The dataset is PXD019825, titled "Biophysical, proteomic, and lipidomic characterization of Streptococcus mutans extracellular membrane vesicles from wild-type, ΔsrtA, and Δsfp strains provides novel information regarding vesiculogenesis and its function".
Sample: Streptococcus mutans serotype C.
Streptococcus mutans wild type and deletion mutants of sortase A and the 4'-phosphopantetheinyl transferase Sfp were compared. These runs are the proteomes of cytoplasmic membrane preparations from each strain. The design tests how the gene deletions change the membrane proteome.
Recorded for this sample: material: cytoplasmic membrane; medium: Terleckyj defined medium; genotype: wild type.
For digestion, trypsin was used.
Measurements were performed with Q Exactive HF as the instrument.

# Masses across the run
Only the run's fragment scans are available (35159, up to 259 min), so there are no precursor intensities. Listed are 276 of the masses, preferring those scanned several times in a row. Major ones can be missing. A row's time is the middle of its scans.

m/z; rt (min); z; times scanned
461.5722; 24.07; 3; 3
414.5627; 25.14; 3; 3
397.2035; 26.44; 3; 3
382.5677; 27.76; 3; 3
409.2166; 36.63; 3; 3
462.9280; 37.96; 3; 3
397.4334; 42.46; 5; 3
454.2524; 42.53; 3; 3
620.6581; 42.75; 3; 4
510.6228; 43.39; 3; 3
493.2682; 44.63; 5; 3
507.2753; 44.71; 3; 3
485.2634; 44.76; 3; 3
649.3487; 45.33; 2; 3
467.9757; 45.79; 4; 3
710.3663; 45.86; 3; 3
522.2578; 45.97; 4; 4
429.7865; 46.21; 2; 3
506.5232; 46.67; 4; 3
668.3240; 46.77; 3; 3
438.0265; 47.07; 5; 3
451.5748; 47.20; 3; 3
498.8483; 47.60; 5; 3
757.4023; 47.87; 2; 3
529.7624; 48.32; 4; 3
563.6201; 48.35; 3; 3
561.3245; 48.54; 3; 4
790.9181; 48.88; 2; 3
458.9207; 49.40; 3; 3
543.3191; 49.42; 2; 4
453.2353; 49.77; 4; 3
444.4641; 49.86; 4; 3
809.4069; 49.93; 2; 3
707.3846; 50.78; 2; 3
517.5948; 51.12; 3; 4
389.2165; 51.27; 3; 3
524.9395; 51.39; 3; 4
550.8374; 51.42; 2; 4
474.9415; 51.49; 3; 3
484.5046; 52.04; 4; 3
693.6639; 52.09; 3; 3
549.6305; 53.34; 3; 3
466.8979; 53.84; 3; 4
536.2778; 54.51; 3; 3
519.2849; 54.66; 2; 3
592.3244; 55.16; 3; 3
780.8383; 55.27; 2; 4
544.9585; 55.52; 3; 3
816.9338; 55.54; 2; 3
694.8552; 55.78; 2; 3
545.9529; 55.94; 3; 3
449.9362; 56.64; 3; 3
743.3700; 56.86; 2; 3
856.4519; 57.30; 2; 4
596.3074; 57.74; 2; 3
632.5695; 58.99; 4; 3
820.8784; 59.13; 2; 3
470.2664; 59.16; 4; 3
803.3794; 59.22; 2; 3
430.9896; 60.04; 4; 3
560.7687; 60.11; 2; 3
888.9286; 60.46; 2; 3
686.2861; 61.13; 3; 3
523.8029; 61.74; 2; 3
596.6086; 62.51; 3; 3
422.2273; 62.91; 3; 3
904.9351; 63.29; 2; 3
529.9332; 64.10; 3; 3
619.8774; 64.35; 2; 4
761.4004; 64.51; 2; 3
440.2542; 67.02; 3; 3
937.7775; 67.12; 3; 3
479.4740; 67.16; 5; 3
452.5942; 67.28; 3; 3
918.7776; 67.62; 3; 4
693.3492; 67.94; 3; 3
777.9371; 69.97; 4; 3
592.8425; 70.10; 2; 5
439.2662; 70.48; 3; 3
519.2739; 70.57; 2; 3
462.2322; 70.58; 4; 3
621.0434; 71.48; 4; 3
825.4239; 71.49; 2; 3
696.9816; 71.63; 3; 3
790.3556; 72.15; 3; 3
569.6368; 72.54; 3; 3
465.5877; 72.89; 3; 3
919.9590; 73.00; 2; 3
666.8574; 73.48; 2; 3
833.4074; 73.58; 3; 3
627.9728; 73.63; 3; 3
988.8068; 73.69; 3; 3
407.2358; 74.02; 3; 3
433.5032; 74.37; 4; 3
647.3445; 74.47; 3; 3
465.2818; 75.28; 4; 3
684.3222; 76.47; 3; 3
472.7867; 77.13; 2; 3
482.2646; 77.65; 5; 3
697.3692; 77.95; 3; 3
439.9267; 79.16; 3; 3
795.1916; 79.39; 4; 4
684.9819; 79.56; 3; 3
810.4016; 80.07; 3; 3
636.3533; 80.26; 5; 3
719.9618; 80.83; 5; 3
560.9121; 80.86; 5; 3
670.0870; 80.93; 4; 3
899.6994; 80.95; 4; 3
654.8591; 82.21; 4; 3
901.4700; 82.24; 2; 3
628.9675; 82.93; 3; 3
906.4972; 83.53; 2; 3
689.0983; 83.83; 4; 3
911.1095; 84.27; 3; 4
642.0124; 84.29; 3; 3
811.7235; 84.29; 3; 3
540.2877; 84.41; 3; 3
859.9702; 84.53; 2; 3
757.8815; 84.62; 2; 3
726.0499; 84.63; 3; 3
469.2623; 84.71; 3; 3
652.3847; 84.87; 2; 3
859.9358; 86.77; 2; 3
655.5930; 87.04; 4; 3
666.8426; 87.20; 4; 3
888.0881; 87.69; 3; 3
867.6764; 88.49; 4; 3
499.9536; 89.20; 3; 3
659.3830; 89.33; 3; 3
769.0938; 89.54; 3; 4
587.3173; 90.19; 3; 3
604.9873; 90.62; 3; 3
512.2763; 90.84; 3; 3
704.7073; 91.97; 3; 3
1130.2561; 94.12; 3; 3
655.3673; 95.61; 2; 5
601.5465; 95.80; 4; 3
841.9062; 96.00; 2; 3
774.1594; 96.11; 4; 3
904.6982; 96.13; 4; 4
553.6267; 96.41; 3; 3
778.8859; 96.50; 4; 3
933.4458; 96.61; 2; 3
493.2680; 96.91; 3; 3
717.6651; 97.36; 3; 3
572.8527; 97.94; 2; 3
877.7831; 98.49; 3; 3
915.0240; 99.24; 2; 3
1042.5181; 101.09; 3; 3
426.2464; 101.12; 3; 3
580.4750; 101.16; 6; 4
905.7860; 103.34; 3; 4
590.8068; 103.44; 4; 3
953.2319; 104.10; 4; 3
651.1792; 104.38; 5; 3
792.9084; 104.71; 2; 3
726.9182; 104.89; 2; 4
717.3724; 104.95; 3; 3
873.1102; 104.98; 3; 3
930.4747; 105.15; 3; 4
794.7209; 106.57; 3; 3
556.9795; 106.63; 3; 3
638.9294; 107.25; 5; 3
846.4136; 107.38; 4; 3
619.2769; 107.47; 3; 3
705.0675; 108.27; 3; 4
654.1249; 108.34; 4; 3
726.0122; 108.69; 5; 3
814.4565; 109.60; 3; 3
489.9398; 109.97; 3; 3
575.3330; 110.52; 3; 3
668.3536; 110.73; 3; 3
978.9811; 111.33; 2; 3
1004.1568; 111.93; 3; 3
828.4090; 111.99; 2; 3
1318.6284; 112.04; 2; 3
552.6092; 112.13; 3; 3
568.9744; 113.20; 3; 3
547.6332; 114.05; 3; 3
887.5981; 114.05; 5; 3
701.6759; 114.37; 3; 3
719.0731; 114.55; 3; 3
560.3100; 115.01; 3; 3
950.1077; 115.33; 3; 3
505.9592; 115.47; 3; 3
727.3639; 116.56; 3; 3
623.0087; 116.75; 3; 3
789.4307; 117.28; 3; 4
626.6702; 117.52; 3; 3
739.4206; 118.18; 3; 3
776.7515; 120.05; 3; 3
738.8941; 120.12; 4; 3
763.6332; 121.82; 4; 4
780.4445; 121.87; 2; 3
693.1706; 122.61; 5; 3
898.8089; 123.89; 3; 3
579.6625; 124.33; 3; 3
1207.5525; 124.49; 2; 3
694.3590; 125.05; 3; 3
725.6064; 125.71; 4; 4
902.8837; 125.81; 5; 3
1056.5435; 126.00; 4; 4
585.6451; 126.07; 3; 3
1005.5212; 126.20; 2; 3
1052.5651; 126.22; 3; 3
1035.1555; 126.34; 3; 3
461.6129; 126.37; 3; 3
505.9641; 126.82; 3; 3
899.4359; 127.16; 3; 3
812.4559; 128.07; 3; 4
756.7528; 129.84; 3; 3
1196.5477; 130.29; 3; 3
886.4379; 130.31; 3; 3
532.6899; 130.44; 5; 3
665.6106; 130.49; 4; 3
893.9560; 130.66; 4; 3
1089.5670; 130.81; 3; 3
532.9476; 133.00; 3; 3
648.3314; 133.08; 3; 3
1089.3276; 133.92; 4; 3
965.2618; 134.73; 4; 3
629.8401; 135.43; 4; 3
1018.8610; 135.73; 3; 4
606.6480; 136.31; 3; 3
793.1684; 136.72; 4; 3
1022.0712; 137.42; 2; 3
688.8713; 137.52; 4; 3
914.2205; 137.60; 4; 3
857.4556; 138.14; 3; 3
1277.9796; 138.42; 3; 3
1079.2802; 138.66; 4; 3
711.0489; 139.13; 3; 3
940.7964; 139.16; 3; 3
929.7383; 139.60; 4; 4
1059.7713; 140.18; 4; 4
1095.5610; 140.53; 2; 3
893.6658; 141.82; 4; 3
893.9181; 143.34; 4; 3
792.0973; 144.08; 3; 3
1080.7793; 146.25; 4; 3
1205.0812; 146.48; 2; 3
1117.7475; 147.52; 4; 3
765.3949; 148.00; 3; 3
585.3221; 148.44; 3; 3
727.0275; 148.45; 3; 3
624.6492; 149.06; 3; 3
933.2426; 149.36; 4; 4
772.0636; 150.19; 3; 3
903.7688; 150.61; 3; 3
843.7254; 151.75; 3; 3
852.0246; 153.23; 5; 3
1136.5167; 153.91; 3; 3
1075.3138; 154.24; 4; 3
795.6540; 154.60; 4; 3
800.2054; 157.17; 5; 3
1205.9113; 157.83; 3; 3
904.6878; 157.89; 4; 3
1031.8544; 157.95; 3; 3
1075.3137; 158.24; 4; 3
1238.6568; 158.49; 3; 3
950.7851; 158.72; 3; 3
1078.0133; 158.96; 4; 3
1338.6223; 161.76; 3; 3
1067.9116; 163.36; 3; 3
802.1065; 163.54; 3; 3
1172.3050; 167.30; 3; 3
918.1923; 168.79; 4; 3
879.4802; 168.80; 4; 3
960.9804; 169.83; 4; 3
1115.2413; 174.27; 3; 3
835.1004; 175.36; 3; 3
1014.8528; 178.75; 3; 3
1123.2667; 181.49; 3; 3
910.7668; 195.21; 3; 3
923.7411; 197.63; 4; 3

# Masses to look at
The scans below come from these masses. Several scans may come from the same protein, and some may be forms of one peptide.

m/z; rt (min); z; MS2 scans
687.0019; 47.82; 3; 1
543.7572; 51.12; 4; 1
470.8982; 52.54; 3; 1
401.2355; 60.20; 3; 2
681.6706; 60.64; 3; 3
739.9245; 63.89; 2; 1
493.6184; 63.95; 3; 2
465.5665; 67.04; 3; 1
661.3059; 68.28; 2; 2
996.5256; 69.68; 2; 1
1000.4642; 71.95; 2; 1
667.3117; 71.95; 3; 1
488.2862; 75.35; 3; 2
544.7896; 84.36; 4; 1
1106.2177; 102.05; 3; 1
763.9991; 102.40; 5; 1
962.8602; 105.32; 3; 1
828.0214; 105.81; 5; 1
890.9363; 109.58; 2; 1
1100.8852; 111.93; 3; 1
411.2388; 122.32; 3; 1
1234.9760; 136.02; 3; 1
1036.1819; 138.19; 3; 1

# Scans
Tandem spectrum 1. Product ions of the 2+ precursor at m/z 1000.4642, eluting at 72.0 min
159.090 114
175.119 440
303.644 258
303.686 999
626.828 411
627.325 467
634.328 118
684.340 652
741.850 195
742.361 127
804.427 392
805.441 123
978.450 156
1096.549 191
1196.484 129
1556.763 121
Assignment: GLMTDDDRYEAVTATWR (prob. 90%)
Ions assigned: 684.340 [y11(2+)] | 627.325 [y10(2+) 13C] | 175.119 [y1] | 626.828 [y10(2+)] | 804.427 [y7] | 741.850 [y12(2+)] | 1096.549 [y9] | 1196.484 [b10] | 634.328 [y5] | 159.090 [imm W]

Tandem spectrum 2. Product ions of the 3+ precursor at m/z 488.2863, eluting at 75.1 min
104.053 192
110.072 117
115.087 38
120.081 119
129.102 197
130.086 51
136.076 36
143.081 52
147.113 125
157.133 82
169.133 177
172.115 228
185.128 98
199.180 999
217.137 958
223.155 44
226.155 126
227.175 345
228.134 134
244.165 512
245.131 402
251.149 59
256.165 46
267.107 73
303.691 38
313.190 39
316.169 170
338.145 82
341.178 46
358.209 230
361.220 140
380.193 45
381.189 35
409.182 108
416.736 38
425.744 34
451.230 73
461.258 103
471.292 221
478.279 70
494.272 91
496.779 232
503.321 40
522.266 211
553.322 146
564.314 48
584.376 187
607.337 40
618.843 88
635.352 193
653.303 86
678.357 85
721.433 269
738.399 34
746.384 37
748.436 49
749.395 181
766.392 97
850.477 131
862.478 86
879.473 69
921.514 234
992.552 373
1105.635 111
Assignment: LLMLAAEHILNPK (prob. 99%)
Ions assigned: 199.180 [a2] | 217.137 [int. LM-28] | 244.165 [y2] | 245.131 [int. LM] | 992.552 [b9] | 227.175 [b2] | 721.433 [y6] | 921.514 [y8] | 496.779 [b9(2+)] | 358.209 [b3] | 471.292 [b4] | 129.102 [y1-18] | 104.053 [imm M] | 584.376 [y5] | 316.169 [int. MLA] | 553.322 [b10(2+)] | 361.220 [y6(2+)] | 228.134 [int. LN] | 850.477 [y7] | 226.155 [y2-18] | 147.113 [y1] | 110.072 [imm H] | 1105.635 [b10] | 409.182 [int. AAEH] | 461.258 [y8(2+)] | 185.128 [int. LA] | 618.843 [y11(2+)] | 338.145 [int. AEH] | 157.133 [int. LA-28] | 267.107 [int. EH] | 451.230 [int. AEHI] | 478.279 [int. HILN] | 879.473 [b8] | 251.149 [int. HI] | 143.081 [int. AA] | 130.086 [y1-17] | 341.178 [y3-17] | 256.165 [int. LAA] | 380.193 [int. EHI] | 223.155 [int. HI-28] | 416.736 [y7-18(2+)] | 115.087 [int. AA-28] | 425.744 [y7(2+)]

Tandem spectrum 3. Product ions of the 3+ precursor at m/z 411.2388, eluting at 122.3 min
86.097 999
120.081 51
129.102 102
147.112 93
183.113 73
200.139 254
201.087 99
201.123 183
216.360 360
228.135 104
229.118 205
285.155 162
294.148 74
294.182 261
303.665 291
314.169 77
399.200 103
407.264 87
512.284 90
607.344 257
Assignment: NLGNIIAEIFK (prob. 99%)
Ions assigned: 86.097 [imm L/I] | 294.182 [y2] | 607.344 [y5] | 200.139 [a2] | 285.155 [b3] | 228.135 [b2] | 399.200 [b4] | 129.102 [y1-18] | 201.087 [int. AE] | 147.112 [y1] | 512.284 [b5] | 407.264 [y3] | 314.169 [int. IAE] | 120.081 [imm F]

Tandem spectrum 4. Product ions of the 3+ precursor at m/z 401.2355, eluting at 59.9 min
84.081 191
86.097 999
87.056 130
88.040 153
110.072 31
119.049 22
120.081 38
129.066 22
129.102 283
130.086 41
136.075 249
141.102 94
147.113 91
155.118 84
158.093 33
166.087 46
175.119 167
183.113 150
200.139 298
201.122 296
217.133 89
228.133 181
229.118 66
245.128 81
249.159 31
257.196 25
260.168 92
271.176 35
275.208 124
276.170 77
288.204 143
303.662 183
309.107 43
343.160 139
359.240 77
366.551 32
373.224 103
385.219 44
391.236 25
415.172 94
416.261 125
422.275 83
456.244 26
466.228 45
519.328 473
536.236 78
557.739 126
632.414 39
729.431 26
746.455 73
Assignment: NLDLNIPFKK (prob. 99%)
Ions assigned: 86.097 [imm L/I] | 519.328 [y4] | 200.139 [a2] | 201.122 [int. LD-28] | 129.102 [y1-18] | 84.081 [imm K-17] | 228.133 [b2] | 88.040 [imm D] | 343.160 [b3] | 87.056 [a1] | 275.208 [y2] | 373.224 [int. PFK] | 260.168 [y4(2+)] | 147.113 [y1] | 217.133 [int. PF-28] | 422.275 [y3] | 245.128 [int. PF] | 276.170 [int. FK] | 746.455 [y6] | 229.118 [int. LD] | 130.086 [y1-17] | 632.414 [y5] | 120.081 [imm F] | 729.431 [y6-17] | 456.244 [b4] | 257.196 [y2-18]

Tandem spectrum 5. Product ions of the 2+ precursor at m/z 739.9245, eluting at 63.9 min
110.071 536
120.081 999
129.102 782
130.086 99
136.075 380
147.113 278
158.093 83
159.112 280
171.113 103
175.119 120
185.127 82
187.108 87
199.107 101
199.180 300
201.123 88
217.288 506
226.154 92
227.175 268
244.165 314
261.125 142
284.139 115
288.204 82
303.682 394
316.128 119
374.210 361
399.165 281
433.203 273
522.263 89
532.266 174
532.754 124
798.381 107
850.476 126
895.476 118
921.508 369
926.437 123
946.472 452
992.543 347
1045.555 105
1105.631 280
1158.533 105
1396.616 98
Against scan 2, the neutral mass is about 16.00 Da heavier. Recurring here: scan 2's b2, y1, y2, y7 and y8. Shifted by that mass: scan 2's b3 to 374.210, b8 to 895.476.
Assignment: LLM[+15.9949]LAAEHILNPK (prob. 99%)
Ions assigned: 129.102 [y1-18] | 110.071 [imm H] | 921.508 [y8] | 374.210 [b3] | 992.543 [y9] | 244.165 [y2] | 199.180 [a2] | 1105.631 [y10] | 147.113 [y1] | 227.175 [b2] | 850.476 [y7] | 895.476 [b8] | 130.086 [y1-17] | 226.154 [y2-18]

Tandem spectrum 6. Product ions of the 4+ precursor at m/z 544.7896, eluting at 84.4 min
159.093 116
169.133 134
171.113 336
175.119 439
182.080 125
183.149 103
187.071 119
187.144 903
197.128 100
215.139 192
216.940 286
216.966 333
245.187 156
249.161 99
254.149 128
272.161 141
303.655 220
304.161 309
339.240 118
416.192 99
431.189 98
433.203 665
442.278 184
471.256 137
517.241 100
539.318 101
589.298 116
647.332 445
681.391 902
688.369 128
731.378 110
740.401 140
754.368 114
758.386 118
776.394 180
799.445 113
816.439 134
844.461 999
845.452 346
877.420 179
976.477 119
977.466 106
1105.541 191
Assignment: GLTITAITDGKEVTETLEER (prob. 90%)
Ions assigned: 433.203 [y3] | 647.332 [y5] | 175.119 [y1] | 171.113 [b2] | 304.161 [y2] | 1105.541 [y9] | 877.420 [y7] | 272.161 [b3] | 254.149 [b3-18] | 976.477 [y8] | 539.318 [b6-18]

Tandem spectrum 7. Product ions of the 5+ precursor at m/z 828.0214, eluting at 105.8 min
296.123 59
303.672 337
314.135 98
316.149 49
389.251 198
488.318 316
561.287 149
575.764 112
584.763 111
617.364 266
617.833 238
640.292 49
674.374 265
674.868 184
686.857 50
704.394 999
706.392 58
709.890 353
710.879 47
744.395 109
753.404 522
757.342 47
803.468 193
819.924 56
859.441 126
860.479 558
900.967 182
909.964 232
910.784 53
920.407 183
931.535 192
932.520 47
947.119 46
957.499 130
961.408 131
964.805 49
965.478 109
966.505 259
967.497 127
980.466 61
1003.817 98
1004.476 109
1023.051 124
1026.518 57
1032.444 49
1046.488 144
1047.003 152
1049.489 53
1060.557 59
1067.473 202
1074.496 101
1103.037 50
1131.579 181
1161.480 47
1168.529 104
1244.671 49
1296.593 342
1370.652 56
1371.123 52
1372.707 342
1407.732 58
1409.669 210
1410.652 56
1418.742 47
Assignment: KSVRHPETGEIIASPDTLITEDMAHYIAEAGVSEVTIR (prob. 99%)
Ions assigned: 704.394 [y6] | 860.479 [y8] | 753.404 [b14(2+)] | 709.890 [b13(2+)] | 488.318 [y4] | 617.364 [y5] | 674.374 [b12(2+)] | 966.505 [b18(2+)] | 617.833 [b11(2+)] | 909.964 [b17(2+)] | 389.251 [y3] | 803.468 [y7] | 931.535 [y9] | 900.967 [b17-18(2+)] | 1131.579 [y11] | 561.287 [b10(2+)] | 1046.488 [y19(2+)] | 957.499 [b18-18(2+)] | 859.441 [b16(2+)] | 1023.051 [b19(2+)] | 744.395 [b14-18(2+)] | 314.135 [int. PDT] | 296.123 [int. PDT-18] | 1060.557 [y10] | 1407.732 [y13] | 1103.037 [y20(2+)] | 316.149 [int. VSE] | 964.805 [b26(3+)] | 1244.671 [y12]

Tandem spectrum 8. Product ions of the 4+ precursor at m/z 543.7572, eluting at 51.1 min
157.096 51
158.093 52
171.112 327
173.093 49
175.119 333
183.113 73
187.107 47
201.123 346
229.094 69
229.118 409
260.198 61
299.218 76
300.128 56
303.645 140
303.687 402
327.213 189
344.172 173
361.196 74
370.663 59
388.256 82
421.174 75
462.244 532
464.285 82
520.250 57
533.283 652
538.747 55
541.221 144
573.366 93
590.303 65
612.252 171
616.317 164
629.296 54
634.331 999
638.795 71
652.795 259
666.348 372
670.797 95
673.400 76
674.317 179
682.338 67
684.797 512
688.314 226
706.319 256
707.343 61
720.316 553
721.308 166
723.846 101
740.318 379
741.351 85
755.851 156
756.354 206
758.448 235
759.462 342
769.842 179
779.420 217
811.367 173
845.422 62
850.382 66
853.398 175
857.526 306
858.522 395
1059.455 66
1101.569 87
Assignment: RGLM[+15.9949]TDDDRYEAVTATWR (prob. 99%)
Ions assigned: 634.331 [y5] | 533.283 [y4] | 720.316 [b12(2+)] | 462.244 [y3] | 684.797 [b11(2+)] | 229.118 [b4-17(2+)] | 201.123 [int. VT] | 175.119 [y1] | 171.112 [int. GL] | 327.213 [b3] | 769.842 [b13(2+)] | 344.172 [y2-17] | 811.367 [b14-18(2+)] | 616.317 [y5-18] | 741.351 [b7-64] | 299.218 [a3] | 361.196 [y2] | 183.113 [int. VT-18] | 1059.455 [b9-17] | 520.250 [int. RYEA] | 538.747 [b9(2+)] | 158.093 [y1-17] | 173.093 [int. TA]

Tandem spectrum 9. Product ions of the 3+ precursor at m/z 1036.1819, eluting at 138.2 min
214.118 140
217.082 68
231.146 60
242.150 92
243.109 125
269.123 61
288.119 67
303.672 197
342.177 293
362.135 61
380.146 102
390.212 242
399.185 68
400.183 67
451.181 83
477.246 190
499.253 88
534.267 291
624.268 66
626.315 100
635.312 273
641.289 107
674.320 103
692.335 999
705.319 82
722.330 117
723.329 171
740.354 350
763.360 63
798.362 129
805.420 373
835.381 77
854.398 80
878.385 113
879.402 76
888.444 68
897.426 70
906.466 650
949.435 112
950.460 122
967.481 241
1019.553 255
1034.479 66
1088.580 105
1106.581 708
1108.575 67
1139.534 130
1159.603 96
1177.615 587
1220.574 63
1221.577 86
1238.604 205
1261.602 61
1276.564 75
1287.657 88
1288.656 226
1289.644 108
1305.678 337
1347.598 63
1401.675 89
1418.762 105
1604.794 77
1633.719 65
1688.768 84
Assignment: NGYVHLHSRVGIAVDSMPNKPWTDEQR (prob. 50%)
Ions assigned: 692.335 [y11-18(2+)] | 967.481 [b18(2+)] | 1401.675 [y11]

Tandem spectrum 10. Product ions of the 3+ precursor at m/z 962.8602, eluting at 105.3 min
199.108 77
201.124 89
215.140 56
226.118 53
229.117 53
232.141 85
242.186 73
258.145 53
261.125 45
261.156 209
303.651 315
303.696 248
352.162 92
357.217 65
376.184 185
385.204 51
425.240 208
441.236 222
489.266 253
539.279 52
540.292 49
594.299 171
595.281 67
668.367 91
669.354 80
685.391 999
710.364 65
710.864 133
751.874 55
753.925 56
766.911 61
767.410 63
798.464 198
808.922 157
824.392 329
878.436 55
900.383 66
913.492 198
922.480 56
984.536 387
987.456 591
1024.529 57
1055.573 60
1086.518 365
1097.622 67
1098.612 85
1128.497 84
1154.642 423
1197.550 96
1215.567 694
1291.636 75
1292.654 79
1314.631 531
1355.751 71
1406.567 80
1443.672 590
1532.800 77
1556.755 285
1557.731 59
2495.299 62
Assignment: LKDLGYYHSTLAGLTVGIADIPVIDNK (prob. 99%)
Ions assigned: 685.391 [y6] | 1154.642 [y11] | 984.536 [y9] | 489.266 [y4] | 261.156 [y2] | 425.240 [int. DIPV] | 798.464 [y7] | 913.492 [y8] | 376.184 [y3] | 808.922 [b15-17(2+)] | 668.367 [y6-17] | 1532.800 [b14] | 242.186 [b2] | 1097.622 [y10] | 357.217 [b3] | 710.364 [b13(2+)] | 767.410 [b14(2+) 13C] | 766.911 [b14(2+)] | 753.925 [y15-18(2+)] | 258.145 [int. TVG] | 539.279 [b9(2+)]
Probably co-isolated: GNPTLEVEVYTESGAFGR (2+, m/z 963.46): 232.141 [y2] | 594.299 [y6] | 824.392 [y8] | 987.456 [y9] | 1086.518 [y10] | 1215.567 [y11] | 1314.631 [y12] | 1443.672 [y13] | 1556.755 [y14]

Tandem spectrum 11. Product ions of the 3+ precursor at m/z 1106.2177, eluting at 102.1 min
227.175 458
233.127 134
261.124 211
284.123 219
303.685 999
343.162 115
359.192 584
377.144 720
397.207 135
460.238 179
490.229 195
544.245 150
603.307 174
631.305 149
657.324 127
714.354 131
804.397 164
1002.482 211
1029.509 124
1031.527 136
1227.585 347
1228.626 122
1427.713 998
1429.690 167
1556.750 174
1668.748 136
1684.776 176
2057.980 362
Assignment: ILFNDIM[+15.9949]PADLPYLQEPNNANLTDKTPDK (prob. 90%)
Ions assigned: 1427.713 [y13] | 377.144 [int. FND] | 359.192 [y3] | 227.175 [b2] | 2057.980 [y18] | 284.123 [int. PAD] | 261.124 [int. IM[+15.9949]] | 490.229 [int. LFND] | 460.238 [y4] | 1556.750 [y14] | 603.307 [b5] | 804.397 [y7] | 631.305 [int. PYLQE] | 1031.527 [b9] | 397.207 [int. PADL] | 714.354 [y13(2+)] | 657.324 [y12-17(2+)] | 1029.509 [y18(2+)] | 343.162 [int. NDI]

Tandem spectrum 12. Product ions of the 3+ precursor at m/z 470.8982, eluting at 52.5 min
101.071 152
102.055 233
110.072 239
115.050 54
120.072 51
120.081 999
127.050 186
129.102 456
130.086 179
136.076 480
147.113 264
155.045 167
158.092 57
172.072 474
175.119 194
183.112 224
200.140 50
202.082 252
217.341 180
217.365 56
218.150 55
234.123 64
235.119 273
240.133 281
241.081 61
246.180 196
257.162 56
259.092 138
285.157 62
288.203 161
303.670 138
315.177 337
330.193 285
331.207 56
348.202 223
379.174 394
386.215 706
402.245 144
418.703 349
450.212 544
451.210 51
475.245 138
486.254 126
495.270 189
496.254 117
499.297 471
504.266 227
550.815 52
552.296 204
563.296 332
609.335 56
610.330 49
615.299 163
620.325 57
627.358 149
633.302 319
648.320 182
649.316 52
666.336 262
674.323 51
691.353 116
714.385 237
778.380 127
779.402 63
Assignment: GNISNFSQLAGM[+15.9949]R (prob. 99%)
Ions assigned: 120.081 [imm F] | 386.215 [y4-64] | 450.212 [y4] | 172.072 [b2] | 499.297 [y5-64] | 379.174 [y3] | 315.177 [y3-64] | 563.296 [y5] | 633.302 [b6] | 714.385 [y7-64] | 175.119 [y1] | 155.045 [b2-17] | 101.071 [imm Q] | 627.358 [y6-64] | 778.380 [y7] | 691.353 [y6] | 285.157 [b3] | 158.092 [y1-17] | 257.162 [a3] | 674.323 [y6-17]

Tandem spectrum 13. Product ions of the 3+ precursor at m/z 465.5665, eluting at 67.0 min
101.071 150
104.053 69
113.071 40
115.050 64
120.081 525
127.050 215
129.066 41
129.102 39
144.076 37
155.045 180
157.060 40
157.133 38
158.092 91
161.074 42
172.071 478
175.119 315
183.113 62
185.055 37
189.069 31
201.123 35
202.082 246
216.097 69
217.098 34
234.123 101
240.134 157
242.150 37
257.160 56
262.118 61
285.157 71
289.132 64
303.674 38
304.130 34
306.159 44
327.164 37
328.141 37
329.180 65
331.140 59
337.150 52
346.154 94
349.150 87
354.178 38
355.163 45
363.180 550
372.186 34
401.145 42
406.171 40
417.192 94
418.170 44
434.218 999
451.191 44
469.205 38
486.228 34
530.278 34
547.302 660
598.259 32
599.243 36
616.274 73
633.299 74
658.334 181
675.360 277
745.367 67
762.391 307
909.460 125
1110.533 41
Against scan 12, this peptide measures about 16.00 Da lighter. Shared peaks include that scan's b2, b3, b6 and y1. Shifted by that mass: scan 12's y3 to 363.180, y4 to 434.218, y5 to 547.302, y6 to 675.360, y7 to 762.391.
Assignment: GNISNFSQLAGMR (prob. 99%)
Ions assigned: 434.218 [y4] | 547.302 [y5] | 363.180 [y3] | 120.081 [imm F] | 172.071 [b2] | 175.119 [y1] | 762.391 [y7] | 675.360 [y6] | 202.082 [int. SN] | 658.334 [y6-17] | 155.045 [b2-17] | 101.071 [imm Q] | 909.460 [y8] | 234.123 [int. NF-28] | 417.192 [y4-17] | 346.154 [y3-17] | 158.092 [y1-17] | 349.150 [int. SNF] | 633.299 [b6] | 616.274 [b6-17] | 285.157 [b3] | 216.097 [int. SQ] | 104.053 [imm M] | 745.367 [y7-17] | 329.180 [int. SQL] | 289.132 [y2-17] | 183.113 [int. IS-18] | 262.118 [int. NF] | 331.140 [int. SNF-18] | 257.160 [a3] | 355.163 [b4-17] | 306.159 [y2] | 161.074 [int. GM-28] | 1110.533 [y10] | 129.066 [int. AG] | 469.205 [b5-17] | 354.178 [b4-18] | 242.150 [int. QL] | 144.076 [a2] | 201.123 [int. IS] | 486.228 [b5] | 372.186 [b4] | 530.278 [y5-17] | 189.069 [int. GM]

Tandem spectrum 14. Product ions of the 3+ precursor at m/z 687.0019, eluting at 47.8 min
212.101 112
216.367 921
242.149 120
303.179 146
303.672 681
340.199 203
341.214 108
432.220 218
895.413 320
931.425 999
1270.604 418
Assignment: VGIAVDSM[+15.9949]PNKPWTDEQR (prob. 90%)
Ions assigned: 931.425 [y7] | 1270.604 [y10] | 895.413 [y15(2+)] | 432.220 [y3] | 340.199 [int. PNK] | 303.179 [y2] | 242.149 [int. GIA] | 212.101 [int. PN] | 341.214 [b4]

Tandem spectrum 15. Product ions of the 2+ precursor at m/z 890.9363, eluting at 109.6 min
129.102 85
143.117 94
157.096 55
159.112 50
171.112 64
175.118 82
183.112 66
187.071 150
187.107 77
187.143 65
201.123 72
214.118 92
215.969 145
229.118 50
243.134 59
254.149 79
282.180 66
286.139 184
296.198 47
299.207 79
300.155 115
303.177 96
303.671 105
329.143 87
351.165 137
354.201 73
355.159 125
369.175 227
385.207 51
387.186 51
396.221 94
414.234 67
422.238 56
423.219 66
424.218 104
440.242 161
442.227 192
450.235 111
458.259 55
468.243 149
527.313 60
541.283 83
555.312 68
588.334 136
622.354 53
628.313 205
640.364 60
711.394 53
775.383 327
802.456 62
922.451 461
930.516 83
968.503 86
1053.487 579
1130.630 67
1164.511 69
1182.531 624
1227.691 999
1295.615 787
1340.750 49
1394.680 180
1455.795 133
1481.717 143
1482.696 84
Assignment: EGLSVLEMFFSTHGAR (prob. 99%)
Ions assigned: 1295.615 [y11] | 1182.531 [y10] | 1053.487 [y9] | 922.451 [y8] | 775.383 [y7] | 369.175 [b4-18] | 628.313 [y6] | 1394.680 [y12] | 187.071 [b2] | 468.243 [b5-18] | 1481.717 [y13] | 300.155 [b3] | 303.177 [y3] | 143.117 [int. GL-28] | 541.283 [y5] | 175.118 [y1] | 187.107 [int. SV] | 201.123 [int. LS] | 1164.511 [y10-18] | 183.112 [int. LS-18] | 171.112 [int. GL] | 243.134 [int. LE] | 387.186 [b4] | 159.112 [int. SV-28]
Probably co-isolated: GVGIDIPTVQTIAQEIK (2+, m/z 891.50): 157.096 [b2] | 214.118 [b3] | 442.227 [b5] | 555.312 [b6] | 588.334 [y5] | 1227.691 [y11] | 1455.795 [y13]

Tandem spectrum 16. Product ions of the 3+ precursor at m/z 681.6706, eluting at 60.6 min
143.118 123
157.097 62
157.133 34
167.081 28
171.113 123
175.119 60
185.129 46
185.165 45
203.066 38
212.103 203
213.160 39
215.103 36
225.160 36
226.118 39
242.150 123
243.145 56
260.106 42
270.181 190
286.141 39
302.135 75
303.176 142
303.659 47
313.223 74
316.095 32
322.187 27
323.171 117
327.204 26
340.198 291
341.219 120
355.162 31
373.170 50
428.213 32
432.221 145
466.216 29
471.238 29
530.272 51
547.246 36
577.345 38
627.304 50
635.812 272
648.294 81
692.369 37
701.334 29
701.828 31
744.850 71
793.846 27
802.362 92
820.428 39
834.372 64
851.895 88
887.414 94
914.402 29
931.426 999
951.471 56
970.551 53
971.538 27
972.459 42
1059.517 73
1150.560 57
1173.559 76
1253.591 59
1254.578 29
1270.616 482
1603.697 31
Compared with scan 14, the neutral mass is about 15.99 Da lighter. The peaks in common include scan 14's b4, y2, y3, y7 and y10. Shifted by that mass, divided by the ion's charge: that scan's y15(2+) to 887.414.
Assignment: VGIAVDSMPNKPWTDEQR (prob. 99%)
Ions assigned: 931.426 [y7] | 1270.616 [y10] | 340.198 [int. PNK] | 635.812 [y10(2+)] | 212.103 [int. PN] | 270.181 [b3] | 432.221 [y3] | 303.176 [y2] | 242.150 [int. GIA] | 143.118 [int. GI-28] | 171.113 [int. GI] | 341.219 [b4] | 887.414 [y15(2+)] | 802.362 [y13(2+)] | 851.895 [y14(2+)] | 648.294 [y5] | 1173.559 [y9] | 302.135 [int. VDS] | 313.223 [a4] | 1059.517 [y8] | 744.850 [y12(2+)] | 834.372 [y6] | 157.097 [b2] | 175.119 [y1] | 1253.591 [y10-17] | 243.145 [int. NK] | 530.272 [y8(2+)] | 373.170 [int. AVDS] | 627.304 [y10-17(2+)] | 185.129 [int. IA] | 972.459 [y17(2+)] | 286.141 [int. AVD] | 203.066 [int. DS] | 215.103 [int. VD] | 547.246 [y4] | 157.133 [int. IA-28] | 1603.697 [y13] | 466.216 [y7(2+)] | 701.334 [y11(2+)] | 914.402 [y7-17] | 471.238 [int. MPNK] | 793.846 [y13-17(2+)]

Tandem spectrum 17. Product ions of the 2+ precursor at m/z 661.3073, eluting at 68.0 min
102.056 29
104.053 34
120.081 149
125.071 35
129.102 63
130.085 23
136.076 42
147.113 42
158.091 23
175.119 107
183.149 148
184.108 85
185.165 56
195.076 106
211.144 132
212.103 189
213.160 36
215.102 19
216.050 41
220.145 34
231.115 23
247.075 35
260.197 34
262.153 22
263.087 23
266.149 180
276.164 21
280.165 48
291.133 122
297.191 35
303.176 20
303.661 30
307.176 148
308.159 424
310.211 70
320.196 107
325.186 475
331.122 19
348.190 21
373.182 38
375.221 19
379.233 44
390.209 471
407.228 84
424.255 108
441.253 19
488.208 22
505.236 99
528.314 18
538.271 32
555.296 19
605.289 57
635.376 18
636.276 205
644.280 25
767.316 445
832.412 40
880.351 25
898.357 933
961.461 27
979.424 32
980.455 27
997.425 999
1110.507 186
Assignment: NPIVMMMDSGAR (prob. 99%)
Ions assigned: 997.425 [y9] | 898.357 [y8] | 325.186 [b3] | 390.209 [y4] | 767.316 [y7] | 308.159 [b3-17] | 636.276 [y6] | 212.103 [b2] | 1110.507 [y10] | 183.149 [int. PI-28] | 307.176 [b3-18] | 211.144 [int. PI] | 424.255 [b4] | 175.119 [y1] | 195.076 [b2-17] | 505.236 [y5] | 184.108 [a2] | 407.228 [b4-17] | 310.211 [int. PIV] | 185.165 [int. IV-28] | 373.182 [y4-17] | 213.160 [int. IV] | 297.191 [a3] | 247.075 [int. MD] | 104.053 [imm M] | 538.271 [b5-17] | 880.351 [y8-18] | 231.115 [int. VM] | 158.091 [y1-17] | 263.087 [int. MM] | 488.208 [y5-17] | 303.176 [y3] | 555.296 [b5] | 331.122 [int. DSGA] | 441.253 [int. PIVM]

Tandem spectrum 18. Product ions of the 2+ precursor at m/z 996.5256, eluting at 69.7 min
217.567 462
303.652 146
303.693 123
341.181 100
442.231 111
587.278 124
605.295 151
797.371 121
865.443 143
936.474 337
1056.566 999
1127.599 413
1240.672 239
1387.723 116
Assignment: TPDKYFLAPGSNIQEAIK (prob. 90%)
Ions assigned: 1056.566 [y10] | 1127.599 [y11] | 936.474 [b8] | 1240.672 [y12] | 605.295 [b5] | 865.443 [b7] | 587.278 [b5-18] | 442.231 [b4] | 341.181 [int. PDK]

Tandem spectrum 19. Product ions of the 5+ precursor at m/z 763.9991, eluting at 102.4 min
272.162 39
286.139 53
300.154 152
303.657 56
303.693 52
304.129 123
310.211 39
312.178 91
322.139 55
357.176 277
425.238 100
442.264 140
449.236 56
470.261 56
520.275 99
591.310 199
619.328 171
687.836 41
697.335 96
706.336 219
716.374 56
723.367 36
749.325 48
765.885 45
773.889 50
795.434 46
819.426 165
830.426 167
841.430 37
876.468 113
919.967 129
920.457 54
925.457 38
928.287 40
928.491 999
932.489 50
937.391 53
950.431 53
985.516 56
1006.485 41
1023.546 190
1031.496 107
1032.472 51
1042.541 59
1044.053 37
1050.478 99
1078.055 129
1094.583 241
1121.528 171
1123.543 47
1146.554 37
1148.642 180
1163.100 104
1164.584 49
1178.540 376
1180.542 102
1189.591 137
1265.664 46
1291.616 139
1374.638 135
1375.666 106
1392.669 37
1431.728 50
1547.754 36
Assignment: DLGYYHSTLAGLTVGIADIPVIDNKQEIIDAAHHR (prob. 99%)
Ions assigned: 928.491 [y16(2+)] | 1178.540 [b11] | 357.176 [int. GIAD] | 706.336 [y6] | 591.310 [y5] | 619.328 [y16(3+)] | 1121.528 [b10] | 830.426 [y14(2+)] | 819.426 [y7] | 300.154 [int. IAD] | 1291.616 [b12] | 1189.591 [y10] | 919.967 [y16-17(2+)] | 1078.055 [y19(2+)] | 876.468 [b25(3+)] | 1163.100 [y21(2+)] | 425.238 [int. DIPV] | 520.275 [y4] | 1050.478 [b9] | 312.178 [y2] | 1042.541 [y18(2+)] | 716.374 [y12(2+)] | 449.236 [y3] | 937.391 [b8] | 286.139 [b3] | 1032.472 [b9-18] | 1431.728 [y12] | 932.489 [y8] | 773.889 [y13(2+)] | 749.325 [b6] | 765.885 [b15-18(2+)] | 687.836 [b13-18(2+)] | 310.211 [int. IPV] | 272.162 [int. GLT] | 1392.669 [b13]

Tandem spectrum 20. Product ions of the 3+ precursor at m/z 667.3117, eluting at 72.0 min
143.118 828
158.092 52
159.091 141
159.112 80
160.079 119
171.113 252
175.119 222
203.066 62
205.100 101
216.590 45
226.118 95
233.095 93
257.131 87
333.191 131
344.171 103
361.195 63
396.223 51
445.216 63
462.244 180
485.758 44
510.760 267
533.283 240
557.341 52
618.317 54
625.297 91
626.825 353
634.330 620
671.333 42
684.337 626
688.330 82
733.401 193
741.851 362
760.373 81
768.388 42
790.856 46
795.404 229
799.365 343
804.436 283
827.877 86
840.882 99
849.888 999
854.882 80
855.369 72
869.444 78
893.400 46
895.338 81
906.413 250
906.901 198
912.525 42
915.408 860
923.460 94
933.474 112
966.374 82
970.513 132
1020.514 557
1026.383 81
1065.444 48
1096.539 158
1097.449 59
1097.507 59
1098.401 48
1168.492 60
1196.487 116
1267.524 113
Same neutral mass as scan 1, in a different charge state and at about the same time. Recurring here: scan 1's b10, y1, y5, y7, y9, y10(2+), y11(2+) and y12(2+).
Assignment: GLMTDDDRYEAVTATWR (prob. 99%)
Ions assigned: 849.888 [y14(2+)] | 915.408 [y15(2+)] | 143.118 [a2] | 684.337 [y11(2+)] | 634.330 [y5] | 741.851 [y12(2+)] | 626.825 [y10(2+)] | 799.365 [y13(2+)] | 804.436 [y7] | 171.113 [b2] | 533.283 [y4] | 175.119 [y1] | 906.901 [y15-17(2+)] | 733.401 [y6] | 462.244 [y3] | 1096.539 [y9] | 159.091 [imm W] | 1196.487 [b10] | 1267.524 [b11] | 933.474 [y8] | 344.171 [y2-17] | 205.100 [int. MT-28] | 840.882 [y14-18(2+)] | 233.095 [int. MT] | 361.195 [y2] | 445.216 [y3-17] | 1168.492 [a10] | 618.317 [y10-17(2+)] | 158.092 [y1-17] | 790.856 [y13-17(2+)]

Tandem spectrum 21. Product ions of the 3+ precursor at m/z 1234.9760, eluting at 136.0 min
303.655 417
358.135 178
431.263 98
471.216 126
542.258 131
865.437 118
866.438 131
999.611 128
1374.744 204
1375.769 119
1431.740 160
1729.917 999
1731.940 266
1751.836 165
Assignment: IMITTVGKILFNDIMPADLPYLQEPNNANLTDK (prob. 60%)
Ions assigned: 1729.917 [y31(2+)] | 865.437 [y15(2+)]

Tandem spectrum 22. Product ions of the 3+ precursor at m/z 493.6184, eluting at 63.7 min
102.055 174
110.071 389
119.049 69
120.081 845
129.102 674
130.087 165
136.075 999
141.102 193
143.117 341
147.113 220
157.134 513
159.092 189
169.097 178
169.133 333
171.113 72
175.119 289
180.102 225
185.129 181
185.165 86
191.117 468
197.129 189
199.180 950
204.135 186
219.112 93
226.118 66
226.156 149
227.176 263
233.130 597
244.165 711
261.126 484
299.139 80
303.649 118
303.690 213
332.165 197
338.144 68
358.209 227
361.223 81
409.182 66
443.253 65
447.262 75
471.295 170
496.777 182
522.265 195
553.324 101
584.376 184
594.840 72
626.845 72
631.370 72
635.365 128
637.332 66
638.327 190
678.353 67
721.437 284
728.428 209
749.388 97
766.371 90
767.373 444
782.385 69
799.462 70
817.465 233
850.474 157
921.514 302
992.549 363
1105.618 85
The same neutral mass as scan 5, at another charge and at about the same time. The peaks in common include scan 5's b2, y1, y2, y7, y8, y9 and y10.
Assignment: LLM[+15.9949]LAAEHILNPK (prob. 99%)
Ions assigned: 199.180 [a2] | 244.165 [y2] | 129.102 [y1-18] | 110.071 [imm H] | 992.549 [y9] | 921.514 [y8] | 721.437 [y6] | 227.176 [b2] | 358.209 [y3] | 147.113 [y1] | 332.165 [int. M[+15.9949]LA] | 584.376 [y5] | 496.777 [y9(2+)] | 102.055 [imm E] | 471.295 [y4] | 130.087 [y1-17] | 850.474 [y7] | 226.156 [y2-18] | 553.324 [y10(2+)] | 1105.618 [y10] | 361.223 [y6(2+)] | 626.845 [y11(2+)] | 594.840 [y11-64(2+)] | 338.144 [int. AEH] | 409.182 [int. AAEH]

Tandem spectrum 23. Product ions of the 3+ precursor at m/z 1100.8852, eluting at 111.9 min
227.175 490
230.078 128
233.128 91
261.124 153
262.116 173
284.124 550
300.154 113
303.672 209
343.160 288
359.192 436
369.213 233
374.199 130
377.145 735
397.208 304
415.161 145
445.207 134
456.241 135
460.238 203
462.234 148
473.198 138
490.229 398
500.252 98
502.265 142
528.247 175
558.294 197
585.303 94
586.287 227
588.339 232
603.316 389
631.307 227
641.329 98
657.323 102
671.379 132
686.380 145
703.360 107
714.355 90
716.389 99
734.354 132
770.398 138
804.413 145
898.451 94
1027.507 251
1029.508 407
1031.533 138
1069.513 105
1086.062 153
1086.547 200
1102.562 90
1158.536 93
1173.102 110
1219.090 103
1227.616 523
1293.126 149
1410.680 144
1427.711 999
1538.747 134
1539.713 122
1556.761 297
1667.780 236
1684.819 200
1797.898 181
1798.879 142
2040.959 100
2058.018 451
Relative to scan 11, this peptide measures about 16.00 Da lighter. The peaks in common include that scan's y3, y4, y7, y13, y13(2+), y14, y18 and y18(2+).
Assignment: ILFNDIMPADLPYLQEPNNANLTDKTPDK (prob. 99%)
Ions assigned: 1427.711 [y13] | 377.145 [int. FND] | 284.124 [int. PAD] | 1227.616 [y22(2+)] | 227.175 [b2] | 2058.018 [y18] | 359.192 [y3] | 1029.508 [y18(2+)] | 490.229 [int. LFND] | 603.316 [b5] | 397.208 [int. PADL] | 1556.761 [y14] | 343.160 [int. NDI] | 1667.780 [y15-17] | 588.339 [y5] | 586.287 [b5-17] | 631.307 [int. PYLQE] | 460.238 [y4] | 1684.819 [y15] | 1797.898 [y16] | 262.116 [int. FN] | 1086.062 [y19(2+)] | 261.124 [int. PY] | 1293.126 [y23(2+)] | 415.161 [int. MPAD] | 804.413 [y7] | 1410.680 [y13-17] | 502.265 [int. PYLQ] | 1031.533 [y9] | 1538.747 [y14-18] | 230.078 [int. ND] | 1539.713 [y14-17] | 300.154 [int. ADL] | 703.360 [y6] | 1219.090 [y22-17(2+)] | 657.323 [y12-17(2+)] | 2040.959 [y18-17] | 716.389 [b6] | 585.303 [b5-18] | 233.128 [int. PY-28] | 714.355 [y13(2+)] | 1102.562 [y10]

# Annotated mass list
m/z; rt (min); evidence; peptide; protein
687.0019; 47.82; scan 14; VGIAVDSM[+15.9949]PNKPWTDEQR; rpoC
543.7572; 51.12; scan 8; RGLM[+15.9949]TDDDRYEAVTATWR; rpoC
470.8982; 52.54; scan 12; GNISNFSQLAGM[+15.9949]R; rpoC
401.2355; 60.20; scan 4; NLDLNIPFKK; rpoC
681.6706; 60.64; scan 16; VGIAVDSMPNKPWTDEQR; rpoC
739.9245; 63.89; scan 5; LLM[+15.9949]LAAEHILNPK; rpoC
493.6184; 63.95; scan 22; LLM[+15.9949]LAAEHILNPK; rpoC
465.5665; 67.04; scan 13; GNISNFSQLAGMR; rpoC
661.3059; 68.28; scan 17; NPIVMMMDSGAR; rpoC
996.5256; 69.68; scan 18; TPDKYFLAPGSNIQEAIK; rpoC
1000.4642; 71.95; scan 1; GLMTDDDRYEAVTATWR; rpoC
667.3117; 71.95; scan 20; GLMTDDDRYEAVTATWR; rpoC
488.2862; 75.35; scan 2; LLMLAAEHILNPK; rpoC
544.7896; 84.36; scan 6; GLTITAITDGKEVTETLEER; rpoC
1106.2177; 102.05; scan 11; ILFNDIM[+15.9949]PADLPYLQEPNNANLTDKTPDK; rpoC
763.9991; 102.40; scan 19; DLGYYHSTLAGLTVGIADIPVIDNKQEIIDAAHHR; rpoC
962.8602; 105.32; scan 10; LKDLGYYHSTLAGLTVGIADIPVIDNK; rpoC
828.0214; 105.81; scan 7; KSVRHPETGEIIASPDTLITEDMAHYIAEAGVSEVTIR; rpoC
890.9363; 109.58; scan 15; EGLSVLEMFFSTHGAR; rpoC
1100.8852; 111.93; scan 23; ILFNDIMPADLPYLQEPNNANLTDKTPDK; rpoC
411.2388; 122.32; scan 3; NLGNIIAEIFK; rpoC
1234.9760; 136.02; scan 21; IMITTVGKILFNDIMPADLPYLQEPNNANLTDK (uncertain); rpoC, if the peptide is right
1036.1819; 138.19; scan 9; NGYVHLHSRVGIAVDSMPNKPWTDEQR (uncertain); rpoC, if the peptide is right

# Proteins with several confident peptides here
- Scans 1, 2, 3, 4, 5, 6, 7, 8, 10, 11, 12, 13, 14, 15, 16, 17, 18, 19, 20, 22 and 23: 15 peptides of DNA-directed RNA polymerase subunit beta' (rpoC, Q8DS47). These scans cover residues 472-484, 538-555, 566-618, 620-630, 644-680, 690-707, 725-749, 770-785, 824-843 and 851-888 of its 1209 residues. Scans 9 and 21 may belong here too.